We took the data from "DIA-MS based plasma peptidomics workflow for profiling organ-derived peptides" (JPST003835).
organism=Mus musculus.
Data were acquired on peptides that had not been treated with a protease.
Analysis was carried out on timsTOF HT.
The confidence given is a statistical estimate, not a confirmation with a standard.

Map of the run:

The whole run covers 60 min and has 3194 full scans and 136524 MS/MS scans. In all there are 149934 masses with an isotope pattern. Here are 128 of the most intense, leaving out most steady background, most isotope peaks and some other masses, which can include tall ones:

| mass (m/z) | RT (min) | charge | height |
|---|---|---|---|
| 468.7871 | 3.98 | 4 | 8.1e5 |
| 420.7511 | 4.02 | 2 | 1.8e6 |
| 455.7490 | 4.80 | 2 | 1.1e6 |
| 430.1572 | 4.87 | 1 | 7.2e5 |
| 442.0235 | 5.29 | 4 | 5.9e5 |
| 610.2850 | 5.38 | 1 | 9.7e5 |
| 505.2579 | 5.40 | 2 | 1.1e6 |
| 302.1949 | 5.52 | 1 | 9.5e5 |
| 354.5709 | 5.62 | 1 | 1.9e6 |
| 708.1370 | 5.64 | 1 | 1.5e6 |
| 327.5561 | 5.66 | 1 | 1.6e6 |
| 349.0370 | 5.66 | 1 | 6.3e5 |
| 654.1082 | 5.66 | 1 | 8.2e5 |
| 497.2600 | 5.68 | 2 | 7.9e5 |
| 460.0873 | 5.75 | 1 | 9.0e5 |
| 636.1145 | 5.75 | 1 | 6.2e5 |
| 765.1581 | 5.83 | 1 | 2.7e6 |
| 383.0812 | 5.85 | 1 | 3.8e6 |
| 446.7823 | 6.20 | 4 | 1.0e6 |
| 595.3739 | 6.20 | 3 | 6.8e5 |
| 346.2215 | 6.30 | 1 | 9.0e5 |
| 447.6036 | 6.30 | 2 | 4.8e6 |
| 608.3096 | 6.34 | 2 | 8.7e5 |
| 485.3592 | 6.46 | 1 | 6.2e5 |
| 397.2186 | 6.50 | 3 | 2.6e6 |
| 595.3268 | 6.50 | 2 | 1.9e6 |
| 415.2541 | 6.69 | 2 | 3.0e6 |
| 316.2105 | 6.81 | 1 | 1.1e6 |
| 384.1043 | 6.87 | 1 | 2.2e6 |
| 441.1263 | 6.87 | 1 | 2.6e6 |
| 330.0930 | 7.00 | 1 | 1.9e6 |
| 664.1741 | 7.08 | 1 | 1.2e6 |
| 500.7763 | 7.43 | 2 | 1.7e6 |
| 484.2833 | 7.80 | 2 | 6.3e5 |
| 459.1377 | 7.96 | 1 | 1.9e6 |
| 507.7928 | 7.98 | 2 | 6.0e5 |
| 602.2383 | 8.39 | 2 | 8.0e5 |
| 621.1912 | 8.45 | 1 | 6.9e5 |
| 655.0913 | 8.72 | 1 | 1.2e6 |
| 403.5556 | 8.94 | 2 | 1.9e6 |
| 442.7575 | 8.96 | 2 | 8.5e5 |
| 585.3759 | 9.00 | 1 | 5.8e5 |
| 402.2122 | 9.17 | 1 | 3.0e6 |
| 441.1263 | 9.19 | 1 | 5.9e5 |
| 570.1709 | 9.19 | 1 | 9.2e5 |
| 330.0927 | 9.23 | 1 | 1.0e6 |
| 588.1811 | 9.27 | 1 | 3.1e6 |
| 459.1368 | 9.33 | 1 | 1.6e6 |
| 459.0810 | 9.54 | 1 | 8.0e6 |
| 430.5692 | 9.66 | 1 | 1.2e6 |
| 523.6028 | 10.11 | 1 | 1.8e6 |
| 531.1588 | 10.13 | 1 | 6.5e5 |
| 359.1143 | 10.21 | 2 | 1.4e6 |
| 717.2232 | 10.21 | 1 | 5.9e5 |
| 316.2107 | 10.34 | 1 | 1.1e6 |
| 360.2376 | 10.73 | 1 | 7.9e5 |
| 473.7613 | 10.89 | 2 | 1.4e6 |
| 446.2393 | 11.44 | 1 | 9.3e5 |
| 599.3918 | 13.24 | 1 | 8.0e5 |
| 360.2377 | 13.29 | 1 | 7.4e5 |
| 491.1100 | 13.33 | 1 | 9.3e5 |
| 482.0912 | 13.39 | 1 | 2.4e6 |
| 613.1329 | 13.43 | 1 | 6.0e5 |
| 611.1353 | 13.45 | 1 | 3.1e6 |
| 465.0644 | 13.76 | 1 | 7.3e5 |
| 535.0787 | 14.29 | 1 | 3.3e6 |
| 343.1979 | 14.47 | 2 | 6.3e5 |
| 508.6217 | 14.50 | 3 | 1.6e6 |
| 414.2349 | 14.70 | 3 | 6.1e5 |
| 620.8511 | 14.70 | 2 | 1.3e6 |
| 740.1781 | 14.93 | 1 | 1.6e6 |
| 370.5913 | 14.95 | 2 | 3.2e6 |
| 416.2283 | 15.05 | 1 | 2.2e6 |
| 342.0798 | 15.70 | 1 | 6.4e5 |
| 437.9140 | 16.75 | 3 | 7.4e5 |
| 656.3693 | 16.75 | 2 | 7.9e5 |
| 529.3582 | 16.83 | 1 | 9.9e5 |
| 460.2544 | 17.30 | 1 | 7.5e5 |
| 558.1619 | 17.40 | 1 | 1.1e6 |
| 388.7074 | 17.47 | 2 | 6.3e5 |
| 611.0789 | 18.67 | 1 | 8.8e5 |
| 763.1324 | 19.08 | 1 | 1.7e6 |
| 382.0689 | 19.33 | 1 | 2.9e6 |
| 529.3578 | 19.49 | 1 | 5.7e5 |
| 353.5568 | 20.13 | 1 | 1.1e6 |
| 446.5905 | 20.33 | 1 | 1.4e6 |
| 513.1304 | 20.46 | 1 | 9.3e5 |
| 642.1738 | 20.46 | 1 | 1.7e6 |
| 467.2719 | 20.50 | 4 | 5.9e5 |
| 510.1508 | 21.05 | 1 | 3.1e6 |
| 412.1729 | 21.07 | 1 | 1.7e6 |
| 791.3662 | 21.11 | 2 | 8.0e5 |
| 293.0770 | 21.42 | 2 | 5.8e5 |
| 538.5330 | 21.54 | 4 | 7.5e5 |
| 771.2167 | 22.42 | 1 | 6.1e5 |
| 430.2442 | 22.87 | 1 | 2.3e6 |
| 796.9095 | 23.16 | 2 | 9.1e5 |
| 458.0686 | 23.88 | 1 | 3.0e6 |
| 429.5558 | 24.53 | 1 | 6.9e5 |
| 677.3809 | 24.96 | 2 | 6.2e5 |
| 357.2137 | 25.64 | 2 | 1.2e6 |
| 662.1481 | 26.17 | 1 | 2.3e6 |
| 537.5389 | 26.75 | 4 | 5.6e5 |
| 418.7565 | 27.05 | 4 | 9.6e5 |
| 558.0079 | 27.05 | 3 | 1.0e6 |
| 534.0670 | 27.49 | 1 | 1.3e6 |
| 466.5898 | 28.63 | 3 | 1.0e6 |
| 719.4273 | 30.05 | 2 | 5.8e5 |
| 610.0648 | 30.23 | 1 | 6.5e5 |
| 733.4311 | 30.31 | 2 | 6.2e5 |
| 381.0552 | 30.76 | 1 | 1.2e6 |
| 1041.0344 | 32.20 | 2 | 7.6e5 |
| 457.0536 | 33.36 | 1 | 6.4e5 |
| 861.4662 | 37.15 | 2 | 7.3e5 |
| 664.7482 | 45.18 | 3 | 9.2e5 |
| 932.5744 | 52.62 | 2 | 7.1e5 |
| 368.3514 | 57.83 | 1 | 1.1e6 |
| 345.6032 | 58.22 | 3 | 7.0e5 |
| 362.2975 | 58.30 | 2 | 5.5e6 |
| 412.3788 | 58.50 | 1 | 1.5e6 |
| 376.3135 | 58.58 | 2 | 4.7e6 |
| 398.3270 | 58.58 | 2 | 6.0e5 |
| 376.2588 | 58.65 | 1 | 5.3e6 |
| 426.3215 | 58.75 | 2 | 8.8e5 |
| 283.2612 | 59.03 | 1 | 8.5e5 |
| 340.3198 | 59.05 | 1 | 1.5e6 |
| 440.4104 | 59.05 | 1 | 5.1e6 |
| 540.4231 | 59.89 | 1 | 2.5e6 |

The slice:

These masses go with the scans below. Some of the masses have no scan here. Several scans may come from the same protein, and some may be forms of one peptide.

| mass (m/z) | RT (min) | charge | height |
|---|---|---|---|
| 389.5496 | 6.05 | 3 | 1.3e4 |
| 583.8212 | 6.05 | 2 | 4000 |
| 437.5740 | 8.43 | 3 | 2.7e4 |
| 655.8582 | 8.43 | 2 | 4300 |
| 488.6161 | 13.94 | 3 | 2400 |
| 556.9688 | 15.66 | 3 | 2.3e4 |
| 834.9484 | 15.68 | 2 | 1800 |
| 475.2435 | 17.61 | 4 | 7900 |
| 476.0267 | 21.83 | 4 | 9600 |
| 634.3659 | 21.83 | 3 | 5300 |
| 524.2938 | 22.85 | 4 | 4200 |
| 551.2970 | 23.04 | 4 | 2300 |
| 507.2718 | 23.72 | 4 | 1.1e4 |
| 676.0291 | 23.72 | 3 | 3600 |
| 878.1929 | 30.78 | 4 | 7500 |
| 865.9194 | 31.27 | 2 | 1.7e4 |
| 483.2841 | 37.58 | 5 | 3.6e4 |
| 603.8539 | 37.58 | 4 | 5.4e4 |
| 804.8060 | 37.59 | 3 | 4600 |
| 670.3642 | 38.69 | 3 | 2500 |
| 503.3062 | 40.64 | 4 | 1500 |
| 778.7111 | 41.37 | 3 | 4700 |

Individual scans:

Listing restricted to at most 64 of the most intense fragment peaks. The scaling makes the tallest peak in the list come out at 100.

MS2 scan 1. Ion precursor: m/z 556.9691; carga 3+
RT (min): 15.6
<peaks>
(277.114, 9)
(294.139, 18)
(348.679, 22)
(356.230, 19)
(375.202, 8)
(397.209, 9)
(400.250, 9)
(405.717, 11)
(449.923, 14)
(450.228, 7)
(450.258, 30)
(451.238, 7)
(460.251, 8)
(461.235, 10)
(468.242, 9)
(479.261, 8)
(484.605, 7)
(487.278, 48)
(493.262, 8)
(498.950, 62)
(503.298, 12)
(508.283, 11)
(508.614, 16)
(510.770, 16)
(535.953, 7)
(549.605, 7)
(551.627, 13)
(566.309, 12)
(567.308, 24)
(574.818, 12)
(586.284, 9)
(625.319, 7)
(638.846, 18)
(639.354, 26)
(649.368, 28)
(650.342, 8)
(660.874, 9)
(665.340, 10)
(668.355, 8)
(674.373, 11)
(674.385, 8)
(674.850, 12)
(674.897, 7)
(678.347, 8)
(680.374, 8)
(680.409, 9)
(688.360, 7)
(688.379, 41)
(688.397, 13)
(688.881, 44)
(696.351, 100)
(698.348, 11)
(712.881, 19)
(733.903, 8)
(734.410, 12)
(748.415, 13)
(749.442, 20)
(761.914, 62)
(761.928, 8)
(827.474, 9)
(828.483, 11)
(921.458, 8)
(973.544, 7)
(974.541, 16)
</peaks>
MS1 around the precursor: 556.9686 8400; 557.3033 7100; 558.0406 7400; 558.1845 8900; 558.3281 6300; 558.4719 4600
Ions assigned: 649.368 y5, 973.544 y8, 487.278 y8²⁺, 733.903 y12²⁺, 468.242 b4, 567.308 b5, 696.351 b6, 348.679 b6²⁺, 397.209 b7²⁺, 921.458 b8, 461.235 b8²⁺, 510.770 b9²⁺, 574.818 b10²⁺, 638.846 b11²⁺, 688.379 b12²⁺, 761.914 b13²⁺, 375.202 y3-H2O, 450.228 b4-H2O, 678.347 b6-H2O, 566.309 b10-NH3²⁺, 668.355 a6, 356.230 int. QVK, 503.298 int. KQVF, 680.409 int. PQVKQV, 639.354 b11²⁺+i, 688.881 b12²⁺+i, 734.410 y12²⁺+i
Putative peptide: AMKHVEPQVKQVFQ
P(correct): 99%
Protein: Mitochondrial import inner membrane translocase subunit TIM14 (Dnajc19, Q9CQV7)

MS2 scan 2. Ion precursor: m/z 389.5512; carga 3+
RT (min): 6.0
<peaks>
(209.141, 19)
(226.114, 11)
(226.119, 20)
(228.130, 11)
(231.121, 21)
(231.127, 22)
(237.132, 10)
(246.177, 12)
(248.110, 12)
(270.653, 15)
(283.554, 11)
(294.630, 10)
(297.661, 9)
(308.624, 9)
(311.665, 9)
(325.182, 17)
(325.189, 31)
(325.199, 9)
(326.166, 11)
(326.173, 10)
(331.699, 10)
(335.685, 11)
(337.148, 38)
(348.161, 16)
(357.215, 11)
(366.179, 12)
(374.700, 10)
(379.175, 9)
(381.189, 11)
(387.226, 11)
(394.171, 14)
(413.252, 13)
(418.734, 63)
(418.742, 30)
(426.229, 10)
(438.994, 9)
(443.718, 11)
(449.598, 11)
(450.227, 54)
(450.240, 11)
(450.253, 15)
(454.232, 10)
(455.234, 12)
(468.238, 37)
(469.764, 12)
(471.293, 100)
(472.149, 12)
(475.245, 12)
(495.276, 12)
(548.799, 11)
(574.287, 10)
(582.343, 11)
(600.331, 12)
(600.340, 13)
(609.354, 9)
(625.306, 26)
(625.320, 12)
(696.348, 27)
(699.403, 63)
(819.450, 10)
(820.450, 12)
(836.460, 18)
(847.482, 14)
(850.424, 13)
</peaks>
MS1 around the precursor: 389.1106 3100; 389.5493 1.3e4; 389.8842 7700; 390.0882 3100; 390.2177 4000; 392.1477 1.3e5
Against scan 1, the neutral mass is about 502.25 Da lighter. Recurring here: scan 1's b4 and b6. Moved by the same mass: that scan's y8 to 471.293 (y4 here).
Ions assigned: 246.177 y2, 471.293 y4, 600.331 y5, 699.403 y6, 836.460 y7, 418.734 y7²⁺, 468.238 b4, 696.348 b6, 357.215 y3-NH3, 450.227 b4-H2O, 366.179 int. HVE, 454.232 int. VEPQ
Putative peptide: AMKHVEPQVK
P(correct): 99%
Protein: Mitochondrial import inner membrane translocase subunit TIM14 (Dnajc19, Q9CQV7)

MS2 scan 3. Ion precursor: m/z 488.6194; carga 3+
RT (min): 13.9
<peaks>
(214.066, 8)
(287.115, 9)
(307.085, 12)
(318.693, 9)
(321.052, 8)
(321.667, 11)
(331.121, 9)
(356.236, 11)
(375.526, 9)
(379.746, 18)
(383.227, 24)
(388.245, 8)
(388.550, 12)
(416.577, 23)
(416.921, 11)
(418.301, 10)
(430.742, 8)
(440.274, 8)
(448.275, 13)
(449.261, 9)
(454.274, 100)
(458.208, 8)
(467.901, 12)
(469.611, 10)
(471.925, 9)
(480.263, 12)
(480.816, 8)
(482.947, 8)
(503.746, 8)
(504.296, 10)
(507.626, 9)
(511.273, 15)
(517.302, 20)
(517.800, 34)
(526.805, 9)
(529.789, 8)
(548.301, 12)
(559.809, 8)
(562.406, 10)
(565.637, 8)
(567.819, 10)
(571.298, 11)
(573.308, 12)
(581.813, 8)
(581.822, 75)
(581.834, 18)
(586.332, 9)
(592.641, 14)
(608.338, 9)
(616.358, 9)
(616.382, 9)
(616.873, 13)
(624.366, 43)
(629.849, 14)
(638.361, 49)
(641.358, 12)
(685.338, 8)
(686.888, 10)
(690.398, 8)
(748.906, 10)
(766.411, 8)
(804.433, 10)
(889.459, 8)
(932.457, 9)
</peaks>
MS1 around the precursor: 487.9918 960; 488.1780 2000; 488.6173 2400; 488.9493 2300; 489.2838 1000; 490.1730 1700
Ions assigned: none made
Putative peptide: unknown

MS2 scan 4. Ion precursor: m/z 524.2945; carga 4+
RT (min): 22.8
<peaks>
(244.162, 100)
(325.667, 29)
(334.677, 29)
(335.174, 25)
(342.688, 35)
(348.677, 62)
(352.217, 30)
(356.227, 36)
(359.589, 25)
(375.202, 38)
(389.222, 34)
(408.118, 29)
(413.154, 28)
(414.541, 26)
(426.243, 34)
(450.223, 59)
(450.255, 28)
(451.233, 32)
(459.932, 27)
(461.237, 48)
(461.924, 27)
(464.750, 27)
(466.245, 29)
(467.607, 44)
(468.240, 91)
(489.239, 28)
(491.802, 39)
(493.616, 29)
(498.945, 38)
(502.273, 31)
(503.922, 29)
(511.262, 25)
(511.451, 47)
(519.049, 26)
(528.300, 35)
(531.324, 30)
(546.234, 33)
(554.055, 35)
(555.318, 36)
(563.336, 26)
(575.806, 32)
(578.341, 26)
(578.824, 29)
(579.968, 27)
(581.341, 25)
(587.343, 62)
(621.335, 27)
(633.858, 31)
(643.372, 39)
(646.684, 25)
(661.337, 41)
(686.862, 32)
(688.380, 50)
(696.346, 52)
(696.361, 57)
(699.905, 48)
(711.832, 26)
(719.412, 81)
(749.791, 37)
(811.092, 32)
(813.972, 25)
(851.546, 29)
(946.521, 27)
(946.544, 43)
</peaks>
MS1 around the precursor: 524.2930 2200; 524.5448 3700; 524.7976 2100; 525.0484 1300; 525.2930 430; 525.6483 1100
Compared with scan 1, the neutral mass is about 425.26 Da heavier. Shared peaks include scan 1's b4, b6, b6²⁺, b8²⁺ and b12²⁺. Moved by the same mass, divided by the ion's charge: that scan's y8²⁺ to 699.905 (y12²⁺ here).
Ions assigned: 244.162 y2, 719.412 y6, 946.544 y8, 587.343 y10²⁺, 699.905 y12²⁺, 813.972 y14²⁺, 468.240 b4, 696.346 b6, 348.677 b6²⁺, 461.237 b8²⁺, 688.380 b12²⁺, 579.968 b15³⁺, 555.318 y5-NH3, 578.341 y10-H2O²⁺, 450.223 b4-H2O, 356.227 int. QVK, 375.202 int. QVF, 581.341 int. PQVKQ
Putative peptide: AMKHVEPQVKQVFQSLPK
P(correct): 90%
Protein: Mitochondrial import inner membrane translocase subunit TIM14 (Dnajc19, Q9CQV7)

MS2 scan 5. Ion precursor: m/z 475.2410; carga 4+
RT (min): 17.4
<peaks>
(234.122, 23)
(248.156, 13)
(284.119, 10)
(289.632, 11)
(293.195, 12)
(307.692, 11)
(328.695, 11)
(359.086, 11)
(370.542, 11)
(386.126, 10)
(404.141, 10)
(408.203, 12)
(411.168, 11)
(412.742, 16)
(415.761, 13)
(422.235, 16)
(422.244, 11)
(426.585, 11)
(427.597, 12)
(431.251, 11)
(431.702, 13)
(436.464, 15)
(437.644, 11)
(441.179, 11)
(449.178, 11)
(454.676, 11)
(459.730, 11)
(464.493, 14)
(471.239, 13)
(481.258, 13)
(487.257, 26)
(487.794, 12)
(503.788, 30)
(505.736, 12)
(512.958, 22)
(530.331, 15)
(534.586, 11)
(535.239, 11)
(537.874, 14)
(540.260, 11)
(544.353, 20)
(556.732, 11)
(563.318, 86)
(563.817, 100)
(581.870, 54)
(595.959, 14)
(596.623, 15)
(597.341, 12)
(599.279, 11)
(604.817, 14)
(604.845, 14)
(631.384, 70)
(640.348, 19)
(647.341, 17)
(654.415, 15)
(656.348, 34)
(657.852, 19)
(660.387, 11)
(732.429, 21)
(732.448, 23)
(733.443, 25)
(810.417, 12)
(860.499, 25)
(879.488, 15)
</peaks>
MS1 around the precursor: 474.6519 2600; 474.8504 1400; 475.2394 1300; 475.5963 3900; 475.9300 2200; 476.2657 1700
Ions assigned: none made
Putative peptide: unidentified

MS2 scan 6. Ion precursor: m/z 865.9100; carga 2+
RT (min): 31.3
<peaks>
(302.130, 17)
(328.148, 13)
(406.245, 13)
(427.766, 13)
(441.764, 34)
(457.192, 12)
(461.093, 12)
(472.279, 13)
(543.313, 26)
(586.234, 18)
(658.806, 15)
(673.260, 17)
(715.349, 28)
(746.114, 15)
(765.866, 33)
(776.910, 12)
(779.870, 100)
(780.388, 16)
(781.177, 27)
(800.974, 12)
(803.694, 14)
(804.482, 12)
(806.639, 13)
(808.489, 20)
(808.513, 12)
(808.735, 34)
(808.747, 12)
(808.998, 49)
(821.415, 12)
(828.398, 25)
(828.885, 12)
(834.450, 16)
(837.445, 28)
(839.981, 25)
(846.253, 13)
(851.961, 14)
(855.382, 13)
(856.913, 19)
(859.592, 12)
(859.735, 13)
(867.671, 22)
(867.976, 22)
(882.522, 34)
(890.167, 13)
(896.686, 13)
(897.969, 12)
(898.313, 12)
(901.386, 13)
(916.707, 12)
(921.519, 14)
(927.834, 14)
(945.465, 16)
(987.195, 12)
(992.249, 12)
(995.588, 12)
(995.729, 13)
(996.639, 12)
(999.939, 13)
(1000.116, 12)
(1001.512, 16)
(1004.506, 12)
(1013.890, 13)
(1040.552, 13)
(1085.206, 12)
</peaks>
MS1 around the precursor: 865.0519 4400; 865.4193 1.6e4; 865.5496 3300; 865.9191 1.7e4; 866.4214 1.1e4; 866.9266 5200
Ions assigned: 302.130 y3, 543.313 y5, 945.465 y8, 328.148 b3, 457.192 b4, 586.234 b5, 673.260 b6, 901.386 b8, 658.806 b11²⁺, 715.349 b12²⁺, 779.870 b13²⁺, 828.398 b14²⁺, 1040.552 y9-H2O, 856.913 p-H2O²⁺, 472.279 int. TKIE
Putative peptide: TPEEESIDWTKIEPG
P(correct): 99%
Protein: Vesicular integral-membrane protein VIP36 (Lman2, Q9DBH5)

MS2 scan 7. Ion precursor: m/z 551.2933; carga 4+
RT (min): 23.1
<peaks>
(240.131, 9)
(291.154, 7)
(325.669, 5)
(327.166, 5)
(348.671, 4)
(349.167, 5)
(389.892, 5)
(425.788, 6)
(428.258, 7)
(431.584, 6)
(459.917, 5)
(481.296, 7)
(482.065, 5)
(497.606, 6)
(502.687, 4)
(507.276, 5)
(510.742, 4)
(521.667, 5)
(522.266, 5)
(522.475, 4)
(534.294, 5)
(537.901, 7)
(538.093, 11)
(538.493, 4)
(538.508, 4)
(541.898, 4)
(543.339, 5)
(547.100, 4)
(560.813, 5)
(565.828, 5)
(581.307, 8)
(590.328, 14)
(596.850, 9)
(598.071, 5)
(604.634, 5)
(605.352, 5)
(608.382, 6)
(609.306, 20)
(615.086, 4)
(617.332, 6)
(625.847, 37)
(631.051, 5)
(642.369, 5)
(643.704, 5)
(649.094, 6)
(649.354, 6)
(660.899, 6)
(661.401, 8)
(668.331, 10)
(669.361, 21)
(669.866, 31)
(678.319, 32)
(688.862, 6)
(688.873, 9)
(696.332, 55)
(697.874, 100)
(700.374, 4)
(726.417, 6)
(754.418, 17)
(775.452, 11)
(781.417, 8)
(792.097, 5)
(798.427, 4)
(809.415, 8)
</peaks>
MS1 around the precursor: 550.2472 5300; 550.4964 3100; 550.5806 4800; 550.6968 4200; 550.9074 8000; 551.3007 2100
Ions assigned: none made
Putative peptide: unidentified

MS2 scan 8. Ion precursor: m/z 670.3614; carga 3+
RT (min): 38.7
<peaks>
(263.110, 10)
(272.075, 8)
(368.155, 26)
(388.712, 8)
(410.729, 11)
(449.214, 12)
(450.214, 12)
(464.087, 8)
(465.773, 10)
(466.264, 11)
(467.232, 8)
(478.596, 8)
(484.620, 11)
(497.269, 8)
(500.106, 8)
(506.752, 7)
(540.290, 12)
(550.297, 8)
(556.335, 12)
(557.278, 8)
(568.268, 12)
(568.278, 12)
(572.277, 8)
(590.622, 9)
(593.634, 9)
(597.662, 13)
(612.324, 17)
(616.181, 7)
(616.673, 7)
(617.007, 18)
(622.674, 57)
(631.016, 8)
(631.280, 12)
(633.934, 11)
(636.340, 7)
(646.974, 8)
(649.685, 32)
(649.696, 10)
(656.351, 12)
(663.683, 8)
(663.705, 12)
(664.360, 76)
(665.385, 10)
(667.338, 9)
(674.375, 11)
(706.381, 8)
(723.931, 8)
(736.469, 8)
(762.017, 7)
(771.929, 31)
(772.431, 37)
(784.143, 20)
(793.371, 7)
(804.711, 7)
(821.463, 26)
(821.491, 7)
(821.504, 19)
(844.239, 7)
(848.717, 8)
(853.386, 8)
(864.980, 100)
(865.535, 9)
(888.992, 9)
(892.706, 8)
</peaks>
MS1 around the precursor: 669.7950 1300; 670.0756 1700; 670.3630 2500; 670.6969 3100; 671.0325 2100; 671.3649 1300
Ions assigned: 466.264 y8²⁺, 771.929 y14²⁺, 821.463 y15²⁺, 864.980 y16²⁺, 622.674 y17³⁺, 368.155 b3, 568.268 b5, 656.351 y12-NH3²⁺, 263.110 b2-H2O, 449.214 b4-H2O, 664.360 p-H2O³⁺, 772.431 y14²⁺+i
Putative peptide: (ac)-THSVTLRGPSPWGFRLVG
P(correct): 90%
Protein: PDZ and LIM domain protein 4 (Pdlim4, P70271)

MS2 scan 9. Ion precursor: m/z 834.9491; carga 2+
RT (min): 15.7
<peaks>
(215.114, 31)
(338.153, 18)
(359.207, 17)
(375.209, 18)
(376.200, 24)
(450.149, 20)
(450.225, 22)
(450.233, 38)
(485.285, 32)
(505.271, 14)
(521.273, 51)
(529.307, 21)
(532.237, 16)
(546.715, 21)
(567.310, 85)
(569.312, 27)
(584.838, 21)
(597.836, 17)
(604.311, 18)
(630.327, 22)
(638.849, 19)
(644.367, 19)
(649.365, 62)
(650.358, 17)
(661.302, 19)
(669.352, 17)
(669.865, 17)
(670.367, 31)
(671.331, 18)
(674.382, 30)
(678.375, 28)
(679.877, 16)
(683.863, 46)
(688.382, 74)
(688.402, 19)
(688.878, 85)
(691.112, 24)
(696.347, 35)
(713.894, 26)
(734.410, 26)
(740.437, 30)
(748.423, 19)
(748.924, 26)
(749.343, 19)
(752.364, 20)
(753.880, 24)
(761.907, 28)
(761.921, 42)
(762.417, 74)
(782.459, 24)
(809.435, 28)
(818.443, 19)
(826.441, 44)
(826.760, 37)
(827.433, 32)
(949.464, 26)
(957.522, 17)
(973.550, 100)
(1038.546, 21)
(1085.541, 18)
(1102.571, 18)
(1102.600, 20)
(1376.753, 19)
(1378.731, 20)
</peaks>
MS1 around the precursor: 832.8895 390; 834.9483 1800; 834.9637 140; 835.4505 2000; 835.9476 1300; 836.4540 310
Same neutral mass as scan 1, in a different charge state and at about the same time. The peaks in common include that scan's b5, b6, b11²⁺, b12²⁺, b13²⁺, y5 and y8.
Ions assigned: 521.273 y4, 649.365 y5, 973.550 y8, 1102.600 y9, 669.865 y11²⁺, 567.310 b5, 696.347 b6, 638.849 b11²⁺, 688.382 b12²⁺, 761.907 b13²⁺, 450.225 b4-H2O, 630.327 b11-NH3²⁺, 679.877 b12-NH3²⁺, 826.441 p-NH3²⁺, 688.878 b12²⁺+i
Putative peptide: AMKHVEPQVKQVFQ
P(correct): 99%
Protein: Mitochondrial import inner membrane translocase subunit TIM14 (Dnajc19, Q9CQV7)

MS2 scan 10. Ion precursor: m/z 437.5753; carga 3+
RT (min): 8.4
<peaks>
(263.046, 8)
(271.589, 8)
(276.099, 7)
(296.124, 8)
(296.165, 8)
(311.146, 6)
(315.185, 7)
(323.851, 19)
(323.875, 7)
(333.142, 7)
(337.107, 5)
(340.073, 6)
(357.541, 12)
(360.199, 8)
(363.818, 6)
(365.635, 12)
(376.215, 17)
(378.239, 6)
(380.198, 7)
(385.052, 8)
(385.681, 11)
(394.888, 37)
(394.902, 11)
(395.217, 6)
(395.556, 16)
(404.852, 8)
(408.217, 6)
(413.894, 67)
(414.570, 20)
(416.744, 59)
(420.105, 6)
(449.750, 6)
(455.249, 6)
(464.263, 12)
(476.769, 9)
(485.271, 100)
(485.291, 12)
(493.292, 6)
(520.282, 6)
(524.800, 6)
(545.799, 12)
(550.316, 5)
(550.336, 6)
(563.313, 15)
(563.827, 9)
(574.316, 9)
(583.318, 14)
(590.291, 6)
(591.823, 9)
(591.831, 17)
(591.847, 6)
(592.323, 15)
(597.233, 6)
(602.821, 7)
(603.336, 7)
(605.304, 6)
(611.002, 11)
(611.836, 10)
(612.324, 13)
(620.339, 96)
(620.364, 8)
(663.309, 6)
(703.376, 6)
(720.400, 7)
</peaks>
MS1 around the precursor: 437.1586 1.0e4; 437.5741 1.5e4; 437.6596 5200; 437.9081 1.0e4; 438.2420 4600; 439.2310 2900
Ions assigned: 360.199 y5²⁺, 416.744 y6²⁺, 485.271 y7²⁺, 563.313 y9²⁺, 591.831 y10²⁺, 394.888 y10³⁺, 620.339 y11²⁺, 413.894 y11³⁺, 592.323 b7, 583.318 y10-NH3²⁺, 611.836 y11-NH3²⁺, 574.316 b7-H2O
Putative peptide: AGGGVHIQPRYR
P(correct): 99%
Protein: NADH dehydrogenase [ubiquinone] 1 beta subcomplex subunit 2, mitochondrial (Ndufb2, Q9CPU2)

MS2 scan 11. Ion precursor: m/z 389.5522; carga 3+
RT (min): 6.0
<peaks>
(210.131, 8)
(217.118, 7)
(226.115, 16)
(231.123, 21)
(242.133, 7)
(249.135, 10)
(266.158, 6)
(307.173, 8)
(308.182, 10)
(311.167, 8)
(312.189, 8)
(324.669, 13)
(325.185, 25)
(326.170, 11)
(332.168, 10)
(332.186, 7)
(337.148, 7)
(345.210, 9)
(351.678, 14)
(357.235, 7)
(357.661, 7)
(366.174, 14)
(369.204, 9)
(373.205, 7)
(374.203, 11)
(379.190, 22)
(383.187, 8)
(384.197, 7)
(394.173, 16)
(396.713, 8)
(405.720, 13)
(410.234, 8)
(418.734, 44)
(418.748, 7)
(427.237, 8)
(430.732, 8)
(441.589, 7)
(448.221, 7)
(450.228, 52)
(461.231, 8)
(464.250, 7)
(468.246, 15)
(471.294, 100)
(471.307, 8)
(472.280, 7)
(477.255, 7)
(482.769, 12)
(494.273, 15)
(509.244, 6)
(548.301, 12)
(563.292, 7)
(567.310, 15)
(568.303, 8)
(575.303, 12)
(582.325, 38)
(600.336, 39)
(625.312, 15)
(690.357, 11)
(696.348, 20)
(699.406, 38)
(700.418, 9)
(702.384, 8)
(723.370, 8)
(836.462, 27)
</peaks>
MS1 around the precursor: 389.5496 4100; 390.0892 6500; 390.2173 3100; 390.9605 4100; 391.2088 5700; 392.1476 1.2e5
Same precursor as scan 2 and at about the same time. Shared peaks include scan 2's b4, b6, y4, y5, y6, y7 and y7²⁺.
Ions assigned: 471.294 y4, 600.336 y5, 699.406 y6, 836.462 y7, 418.734 y7²⁺, 548.301 y9²⁺, 468.246 b4, 567.310 b5, 696.348 b6, 461.231 b8²⁺, 582.325 y5-H2O, 450.228 b4-H2O, 325.185 int. PQV, 326.170 int. VEP, 494.273 int. KHVE
Putative peptide: AMKHVEPQVK
P(correct): 99%
Protein: Mitochondrial import inner membrane translocase subunit TIM14 (Dnajc19, Q9CQV7)

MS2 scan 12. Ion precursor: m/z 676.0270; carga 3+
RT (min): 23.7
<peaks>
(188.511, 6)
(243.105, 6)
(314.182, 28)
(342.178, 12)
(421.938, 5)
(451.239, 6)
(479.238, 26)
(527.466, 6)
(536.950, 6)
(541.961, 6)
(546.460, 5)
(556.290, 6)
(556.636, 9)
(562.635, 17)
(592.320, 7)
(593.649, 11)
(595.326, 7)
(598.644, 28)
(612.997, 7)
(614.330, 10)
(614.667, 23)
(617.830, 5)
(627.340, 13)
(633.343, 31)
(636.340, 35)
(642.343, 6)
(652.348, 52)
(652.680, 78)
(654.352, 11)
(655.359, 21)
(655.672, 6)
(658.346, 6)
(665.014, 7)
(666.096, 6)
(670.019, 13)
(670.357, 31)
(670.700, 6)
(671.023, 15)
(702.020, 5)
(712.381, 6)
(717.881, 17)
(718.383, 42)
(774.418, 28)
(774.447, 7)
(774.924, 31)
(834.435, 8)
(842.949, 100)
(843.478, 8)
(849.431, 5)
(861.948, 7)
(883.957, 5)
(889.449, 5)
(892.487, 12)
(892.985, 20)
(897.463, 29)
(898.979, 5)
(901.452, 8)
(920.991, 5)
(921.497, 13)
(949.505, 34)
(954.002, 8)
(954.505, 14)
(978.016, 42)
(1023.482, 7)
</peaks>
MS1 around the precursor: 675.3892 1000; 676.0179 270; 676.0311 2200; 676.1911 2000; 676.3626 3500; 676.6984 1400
Against scan 10, the neutral mass is about 715.36 Da heavier. Recurring here: scan 10's b7. Shifted by that mass, divided by the ion's charge: scan 10's y5²⁺ to 717.881 (y11²⁺ here), y6²⁺ to 774.418 (y12²⁺ here), y7²⁺ to 842.949 (y13²⁺ here), y9²⁺ to 920.991 (y15²⁺ here), y10²⁺ to 949.505 (y16²⁺ here).
Ions assigned: 717.881 y11²⁺, 774.418 y12²⁺, 842.949 y13²⁺, 892.487 y14²⁺, 920.991 y15²⁺, 614.330 y15³⁺, 949.505 y16²⁺, 633.343 y16³⁺, 978.016 y17²⁺, 652.348 y17³⁺, 243.105 b4, 342.178 b5, 479.238 b6, 592.320 b7, 897.463 b16²⁺, 954.002 b17²⁺, 834.435 y13-NH3²⁺, 314.182 a5, 451.239 a6, 670.019 p-H2O³⁺, 670.357 p-NH3³⁺, 849.431 int. PRYREF, 652.680 y17³⁺+i, 774.924 y12²⁺+i, 892.985 y14²⁺+i, 954.505 b17²⁺+i
Putative peptide: AGGGVHIQPRYREFPQLT
P(correct): 99%
Protein: NADH dehydrogenase [ubiquinone] 1 beta subcomplex subunit 2, mitochondrial (Ndufb2, Q9CPU2)

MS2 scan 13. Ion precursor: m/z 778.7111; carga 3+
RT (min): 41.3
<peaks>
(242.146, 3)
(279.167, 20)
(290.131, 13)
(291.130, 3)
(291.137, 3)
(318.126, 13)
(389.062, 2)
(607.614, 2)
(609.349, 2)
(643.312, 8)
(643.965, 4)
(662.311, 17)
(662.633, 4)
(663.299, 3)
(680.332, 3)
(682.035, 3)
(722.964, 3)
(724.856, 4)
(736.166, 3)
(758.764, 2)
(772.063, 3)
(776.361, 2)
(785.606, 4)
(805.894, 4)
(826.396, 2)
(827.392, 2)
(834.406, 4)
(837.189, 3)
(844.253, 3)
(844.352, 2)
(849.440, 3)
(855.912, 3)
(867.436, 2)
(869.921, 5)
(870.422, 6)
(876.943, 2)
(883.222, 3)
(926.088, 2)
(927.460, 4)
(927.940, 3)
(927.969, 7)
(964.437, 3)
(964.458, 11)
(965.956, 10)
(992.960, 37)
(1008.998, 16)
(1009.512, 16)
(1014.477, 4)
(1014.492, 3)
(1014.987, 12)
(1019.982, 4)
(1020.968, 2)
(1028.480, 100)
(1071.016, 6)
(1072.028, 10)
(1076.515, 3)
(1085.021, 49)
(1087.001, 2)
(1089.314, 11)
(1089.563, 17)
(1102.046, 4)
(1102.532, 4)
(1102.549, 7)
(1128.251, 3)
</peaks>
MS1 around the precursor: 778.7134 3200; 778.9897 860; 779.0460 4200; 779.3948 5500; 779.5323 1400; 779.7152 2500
Ions assigned: 279.167 y2, 876.943 y16²⁺, 927.460 y17²⁺, 1008.998 y18²⁺, 1102.046 y19²⁺, 318.126 b2, 826.396 b14²⁺, 964.458 b16²⁺, 992.960 b17²⁺, 1028.480 b18²⁺, 1085.021 b19²⁺, 1076.515 b19-NH3²⁺, 290.131 a2, 927.969 y17²⁺+i, 1102.549 y19²⁺+i
Putative peptide: MWYTSTRGMAPRVNFEGALF
P(correct): 90%
Protein: Threonine synthase-like 2 (Thnsl2, Q80W22)

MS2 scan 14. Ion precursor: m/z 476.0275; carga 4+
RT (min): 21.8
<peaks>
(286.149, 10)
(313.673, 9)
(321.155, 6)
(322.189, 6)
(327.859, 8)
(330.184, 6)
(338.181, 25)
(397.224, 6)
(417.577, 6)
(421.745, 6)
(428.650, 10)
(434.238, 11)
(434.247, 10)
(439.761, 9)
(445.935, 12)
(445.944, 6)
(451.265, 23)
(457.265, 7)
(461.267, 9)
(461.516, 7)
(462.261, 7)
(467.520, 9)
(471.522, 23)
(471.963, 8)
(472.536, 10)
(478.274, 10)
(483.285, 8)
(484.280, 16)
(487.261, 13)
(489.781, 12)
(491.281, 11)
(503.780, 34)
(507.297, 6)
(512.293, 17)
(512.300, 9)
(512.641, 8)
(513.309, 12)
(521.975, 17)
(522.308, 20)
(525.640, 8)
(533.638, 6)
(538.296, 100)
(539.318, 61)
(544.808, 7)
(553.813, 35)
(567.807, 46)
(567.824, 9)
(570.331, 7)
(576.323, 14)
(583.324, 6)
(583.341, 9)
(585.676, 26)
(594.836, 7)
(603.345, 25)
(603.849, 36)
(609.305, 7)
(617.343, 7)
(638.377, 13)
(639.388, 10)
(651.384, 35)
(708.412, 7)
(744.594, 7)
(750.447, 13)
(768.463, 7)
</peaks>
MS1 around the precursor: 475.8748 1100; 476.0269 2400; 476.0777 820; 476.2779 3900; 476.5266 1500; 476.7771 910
Ions assigned: 338.181 y2, 451.265 y3, 538.296 y4, 651.384 y5, 750.447 y6, 439.761 y7²⁺, 638.377 y10²⁺, 539.318 y13³⁺, 286.149 b2, 313.673 b5²⁺, 434.247 b7²⁺, 512.293 b8²⁺, 576.323 b9²⁺, 417.577 b10³⁺, 484.280 b12³⁺, 521.975 b13³⁺, 321.155 y2-NH3, 434.238 y3-NH3, 609.305 b5-NH3, 503.780 b8-NH3²⁺, 567.807 b9-NH3²⁺, 617.343 b10-NH3²⁺, 471.522 p-H2O⁴⁺, 522.308 b13³⁺+i
Putative peptide: (ac)-SRPSRLQRQVLSLYR
P(correct): 99%
Protein: Succinate dehydrogenase assembly factor 1, mitochondrial (Sdhaf1, Q3U276)

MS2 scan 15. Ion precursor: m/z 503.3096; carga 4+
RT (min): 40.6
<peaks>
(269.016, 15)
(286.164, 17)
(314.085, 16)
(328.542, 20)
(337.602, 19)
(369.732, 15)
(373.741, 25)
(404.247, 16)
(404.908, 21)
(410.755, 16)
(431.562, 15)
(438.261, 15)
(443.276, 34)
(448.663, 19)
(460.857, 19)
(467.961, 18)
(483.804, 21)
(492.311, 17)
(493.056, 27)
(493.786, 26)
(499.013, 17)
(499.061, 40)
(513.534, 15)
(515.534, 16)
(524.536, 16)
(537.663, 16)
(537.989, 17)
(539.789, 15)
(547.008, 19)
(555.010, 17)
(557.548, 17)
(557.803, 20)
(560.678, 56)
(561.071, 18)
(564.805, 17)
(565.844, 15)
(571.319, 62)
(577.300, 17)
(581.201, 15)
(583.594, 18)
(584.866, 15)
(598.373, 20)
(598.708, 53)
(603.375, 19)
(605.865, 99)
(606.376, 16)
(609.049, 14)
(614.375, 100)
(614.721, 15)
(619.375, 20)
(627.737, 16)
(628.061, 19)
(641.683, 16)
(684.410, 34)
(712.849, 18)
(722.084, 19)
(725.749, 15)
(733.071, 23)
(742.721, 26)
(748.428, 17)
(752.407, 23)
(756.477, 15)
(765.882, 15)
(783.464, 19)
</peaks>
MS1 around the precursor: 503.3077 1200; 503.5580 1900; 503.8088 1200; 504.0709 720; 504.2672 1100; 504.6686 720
Ions assigned: 492.311 y9²⁺, 328.542 y9³⁺, 565.844 y10²⁺, 614.375 y11²⁺, 627.737 y17³⁺, 571.319 b5, 286.164 b5²⁺, 684.410 b6, 783.464 b7, 483.804 y9-NH3²⁺, 605.865 y11-NH3²⁺
Putative peptide: (ac)-SALTRLVPFGRVGGRLLR
P(correct): 90%
Protein: NADH dehydrogenase [ubiquinone] 1 beta subcomplex subunit 2, mitochondrial (Ndufb2, Q9CPU2)

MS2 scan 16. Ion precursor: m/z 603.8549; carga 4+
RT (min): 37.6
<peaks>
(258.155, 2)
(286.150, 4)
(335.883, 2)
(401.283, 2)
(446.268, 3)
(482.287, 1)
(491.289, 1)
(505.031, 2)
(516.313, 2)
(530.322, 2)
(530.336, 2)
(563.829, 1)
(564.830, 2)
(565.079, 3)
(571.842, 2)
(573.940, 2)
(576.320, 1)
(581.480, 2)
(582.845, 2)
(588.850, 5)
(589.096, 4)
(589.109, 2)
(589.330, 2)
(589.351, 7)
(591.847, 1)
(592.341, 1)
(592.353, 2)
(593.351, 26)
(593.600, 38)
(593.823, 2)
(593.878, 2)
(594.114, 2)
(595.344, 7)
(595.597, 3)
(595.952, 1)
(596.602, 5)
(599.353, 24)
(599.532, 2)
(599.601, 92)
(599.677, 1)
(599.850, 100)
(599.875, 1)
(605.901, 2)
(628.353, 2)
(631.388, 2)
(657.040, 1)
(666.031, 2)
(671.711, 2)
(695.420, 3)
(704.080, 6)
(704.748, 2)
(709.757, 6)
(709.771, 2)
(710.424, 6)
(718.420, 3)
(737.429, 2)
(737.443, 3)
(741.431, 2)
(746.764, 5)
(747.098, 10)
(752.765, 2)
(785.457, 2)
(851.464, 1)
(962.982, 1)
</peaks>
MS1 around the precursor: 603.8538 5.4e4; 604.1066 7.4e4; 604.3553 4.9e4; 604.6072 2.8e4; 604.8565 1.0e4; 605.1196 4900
Against scan 14, the neutral mass is about 511.31 Da heavier. Shared peaks include scan 14's b2 and b9²⁺. Shifted by that mass, divided by the ion's charge: scan 14's y7²⁺ to 695.420 (y11²⁺ here), y13³⁺ to 709.757 (y17³⁺ here).
Ions assigned: 401.283 y3, 530.336 y4, 631.388 y10²⁺, 695.420 y11²⁺, 709.757 y17³⁺, 286.150 b2, 576.320 b9²⁺, 628.353 b15³⁺, 746.764 b18³⁺, 516.313 y8-H2O²⁺, 258.155 a2, 599.353 p-H2O⁴⁺, 599.601 p-NH3⁴⁺, 599.850 p-NH3⁴⁺+i, 747.098 b18³⁺+i
Putative peptide: (ac)-SRPSRLQRQVLSLYRELLR
P(correct): 90%
Protein: Succinate dehydrogenase assembly factor 1, mitochondrial (Sdhaf1, Q3U276)

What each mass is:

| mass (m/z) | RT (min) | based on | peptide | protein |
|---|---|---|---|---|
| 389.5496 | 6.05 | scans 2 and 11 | AMKHVEPQVK | Dnajc19 |
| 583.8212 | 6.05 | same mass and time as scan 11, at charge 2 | AMKHVEPQVK | Dnajc19 |
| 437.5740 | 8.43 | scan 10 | AGGGVHIQPRYR | Ndufb2 |
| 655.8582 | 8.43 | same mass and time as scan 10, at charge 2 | AGGGVHIQPRYR | Ndufb2 |
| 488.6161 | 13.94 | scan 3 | not assigned | - |
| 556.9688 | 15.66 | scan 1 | AMKHVEPQVKQVFQ | Dnajc19 |
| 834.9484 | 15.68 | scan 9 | AMKHVEPQVKQVFQ | Dnajc19 |
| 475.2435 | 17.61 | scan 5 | not assigned | - |
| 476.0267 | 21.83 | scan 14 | (ac)-SRPSRLQRQVLSLYR | Sdhaf1 |
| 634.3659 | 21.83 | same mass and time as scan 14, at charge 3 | (ac)-SRPSRLQRQVLSLYR | Sdhaf1 |
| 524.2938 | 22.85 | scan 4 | AMKHVEPQVKQVFQSLPK | Dnajc19 |
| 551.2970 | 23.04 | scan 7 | not assigned | - |
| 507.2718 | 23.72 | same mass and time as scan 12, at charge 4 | AGGGVHIQPRYREFPQLT | Ndufb2 |
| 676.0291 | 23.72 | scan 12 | AGGGVHIQPRYREFPQLT | Ndufb2 |
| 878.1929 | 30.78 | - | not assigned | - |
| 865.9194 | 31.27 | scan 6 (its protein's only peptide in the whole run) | TPEEESIDWTKIEPG | Lman2 (rests on one peptide) |
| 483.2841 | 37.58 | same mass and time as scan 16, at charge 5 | (ac)-SRPSRLQRQVLSLYRELLR | Sdhaf1 |
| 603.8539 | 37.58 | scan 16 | (ac)-SRPSRLQRQVLSLYRELLR | Sdhaf1 |
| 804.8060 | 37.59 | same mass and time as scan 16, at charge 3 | (ac)-SRPSRLQRQVLSLYRELLR | Sdhaf1 |
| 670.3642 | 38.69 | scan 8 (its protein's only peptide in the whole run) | (ac)-THSVTLRGPSPWGFRLVG | Pdlim4 (rests on one peptide) |
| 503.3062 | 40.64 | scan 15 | (ac)-SALTRLVPFGRVGGRLLR | Ndufb2 |
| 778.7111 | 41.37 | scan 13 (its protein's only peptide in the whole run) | MWYTSTRGMAPRVNFEGALF | Thnsl2 (rests on one peptide) |

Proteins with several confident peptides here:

- Scans 1, 2, 4, 9 and 11: 3 peptides of Mitochondrial import inner membrane translocase subunit TIM14 (Dnajc19, Q9CQV7). These scans cover residues 25-42 of its 116 residues.
- Scans 10, 12 and 15: 3 peptides of NADH dehydrogenase [ubiquinone] 1 beta subcomplex subunit 2, mitochondrial (Ndufb2, Q9CPU2). These scans cover residues 2-19 and 34-51 of its 105 residues.
- Scans 14 and 16: 2 peptides of Succinate dehydrogenase assembly factor 1, mitochondrial (Sdhaf1, Q3U276). These scans cover residues 2-20 of its 118 residues.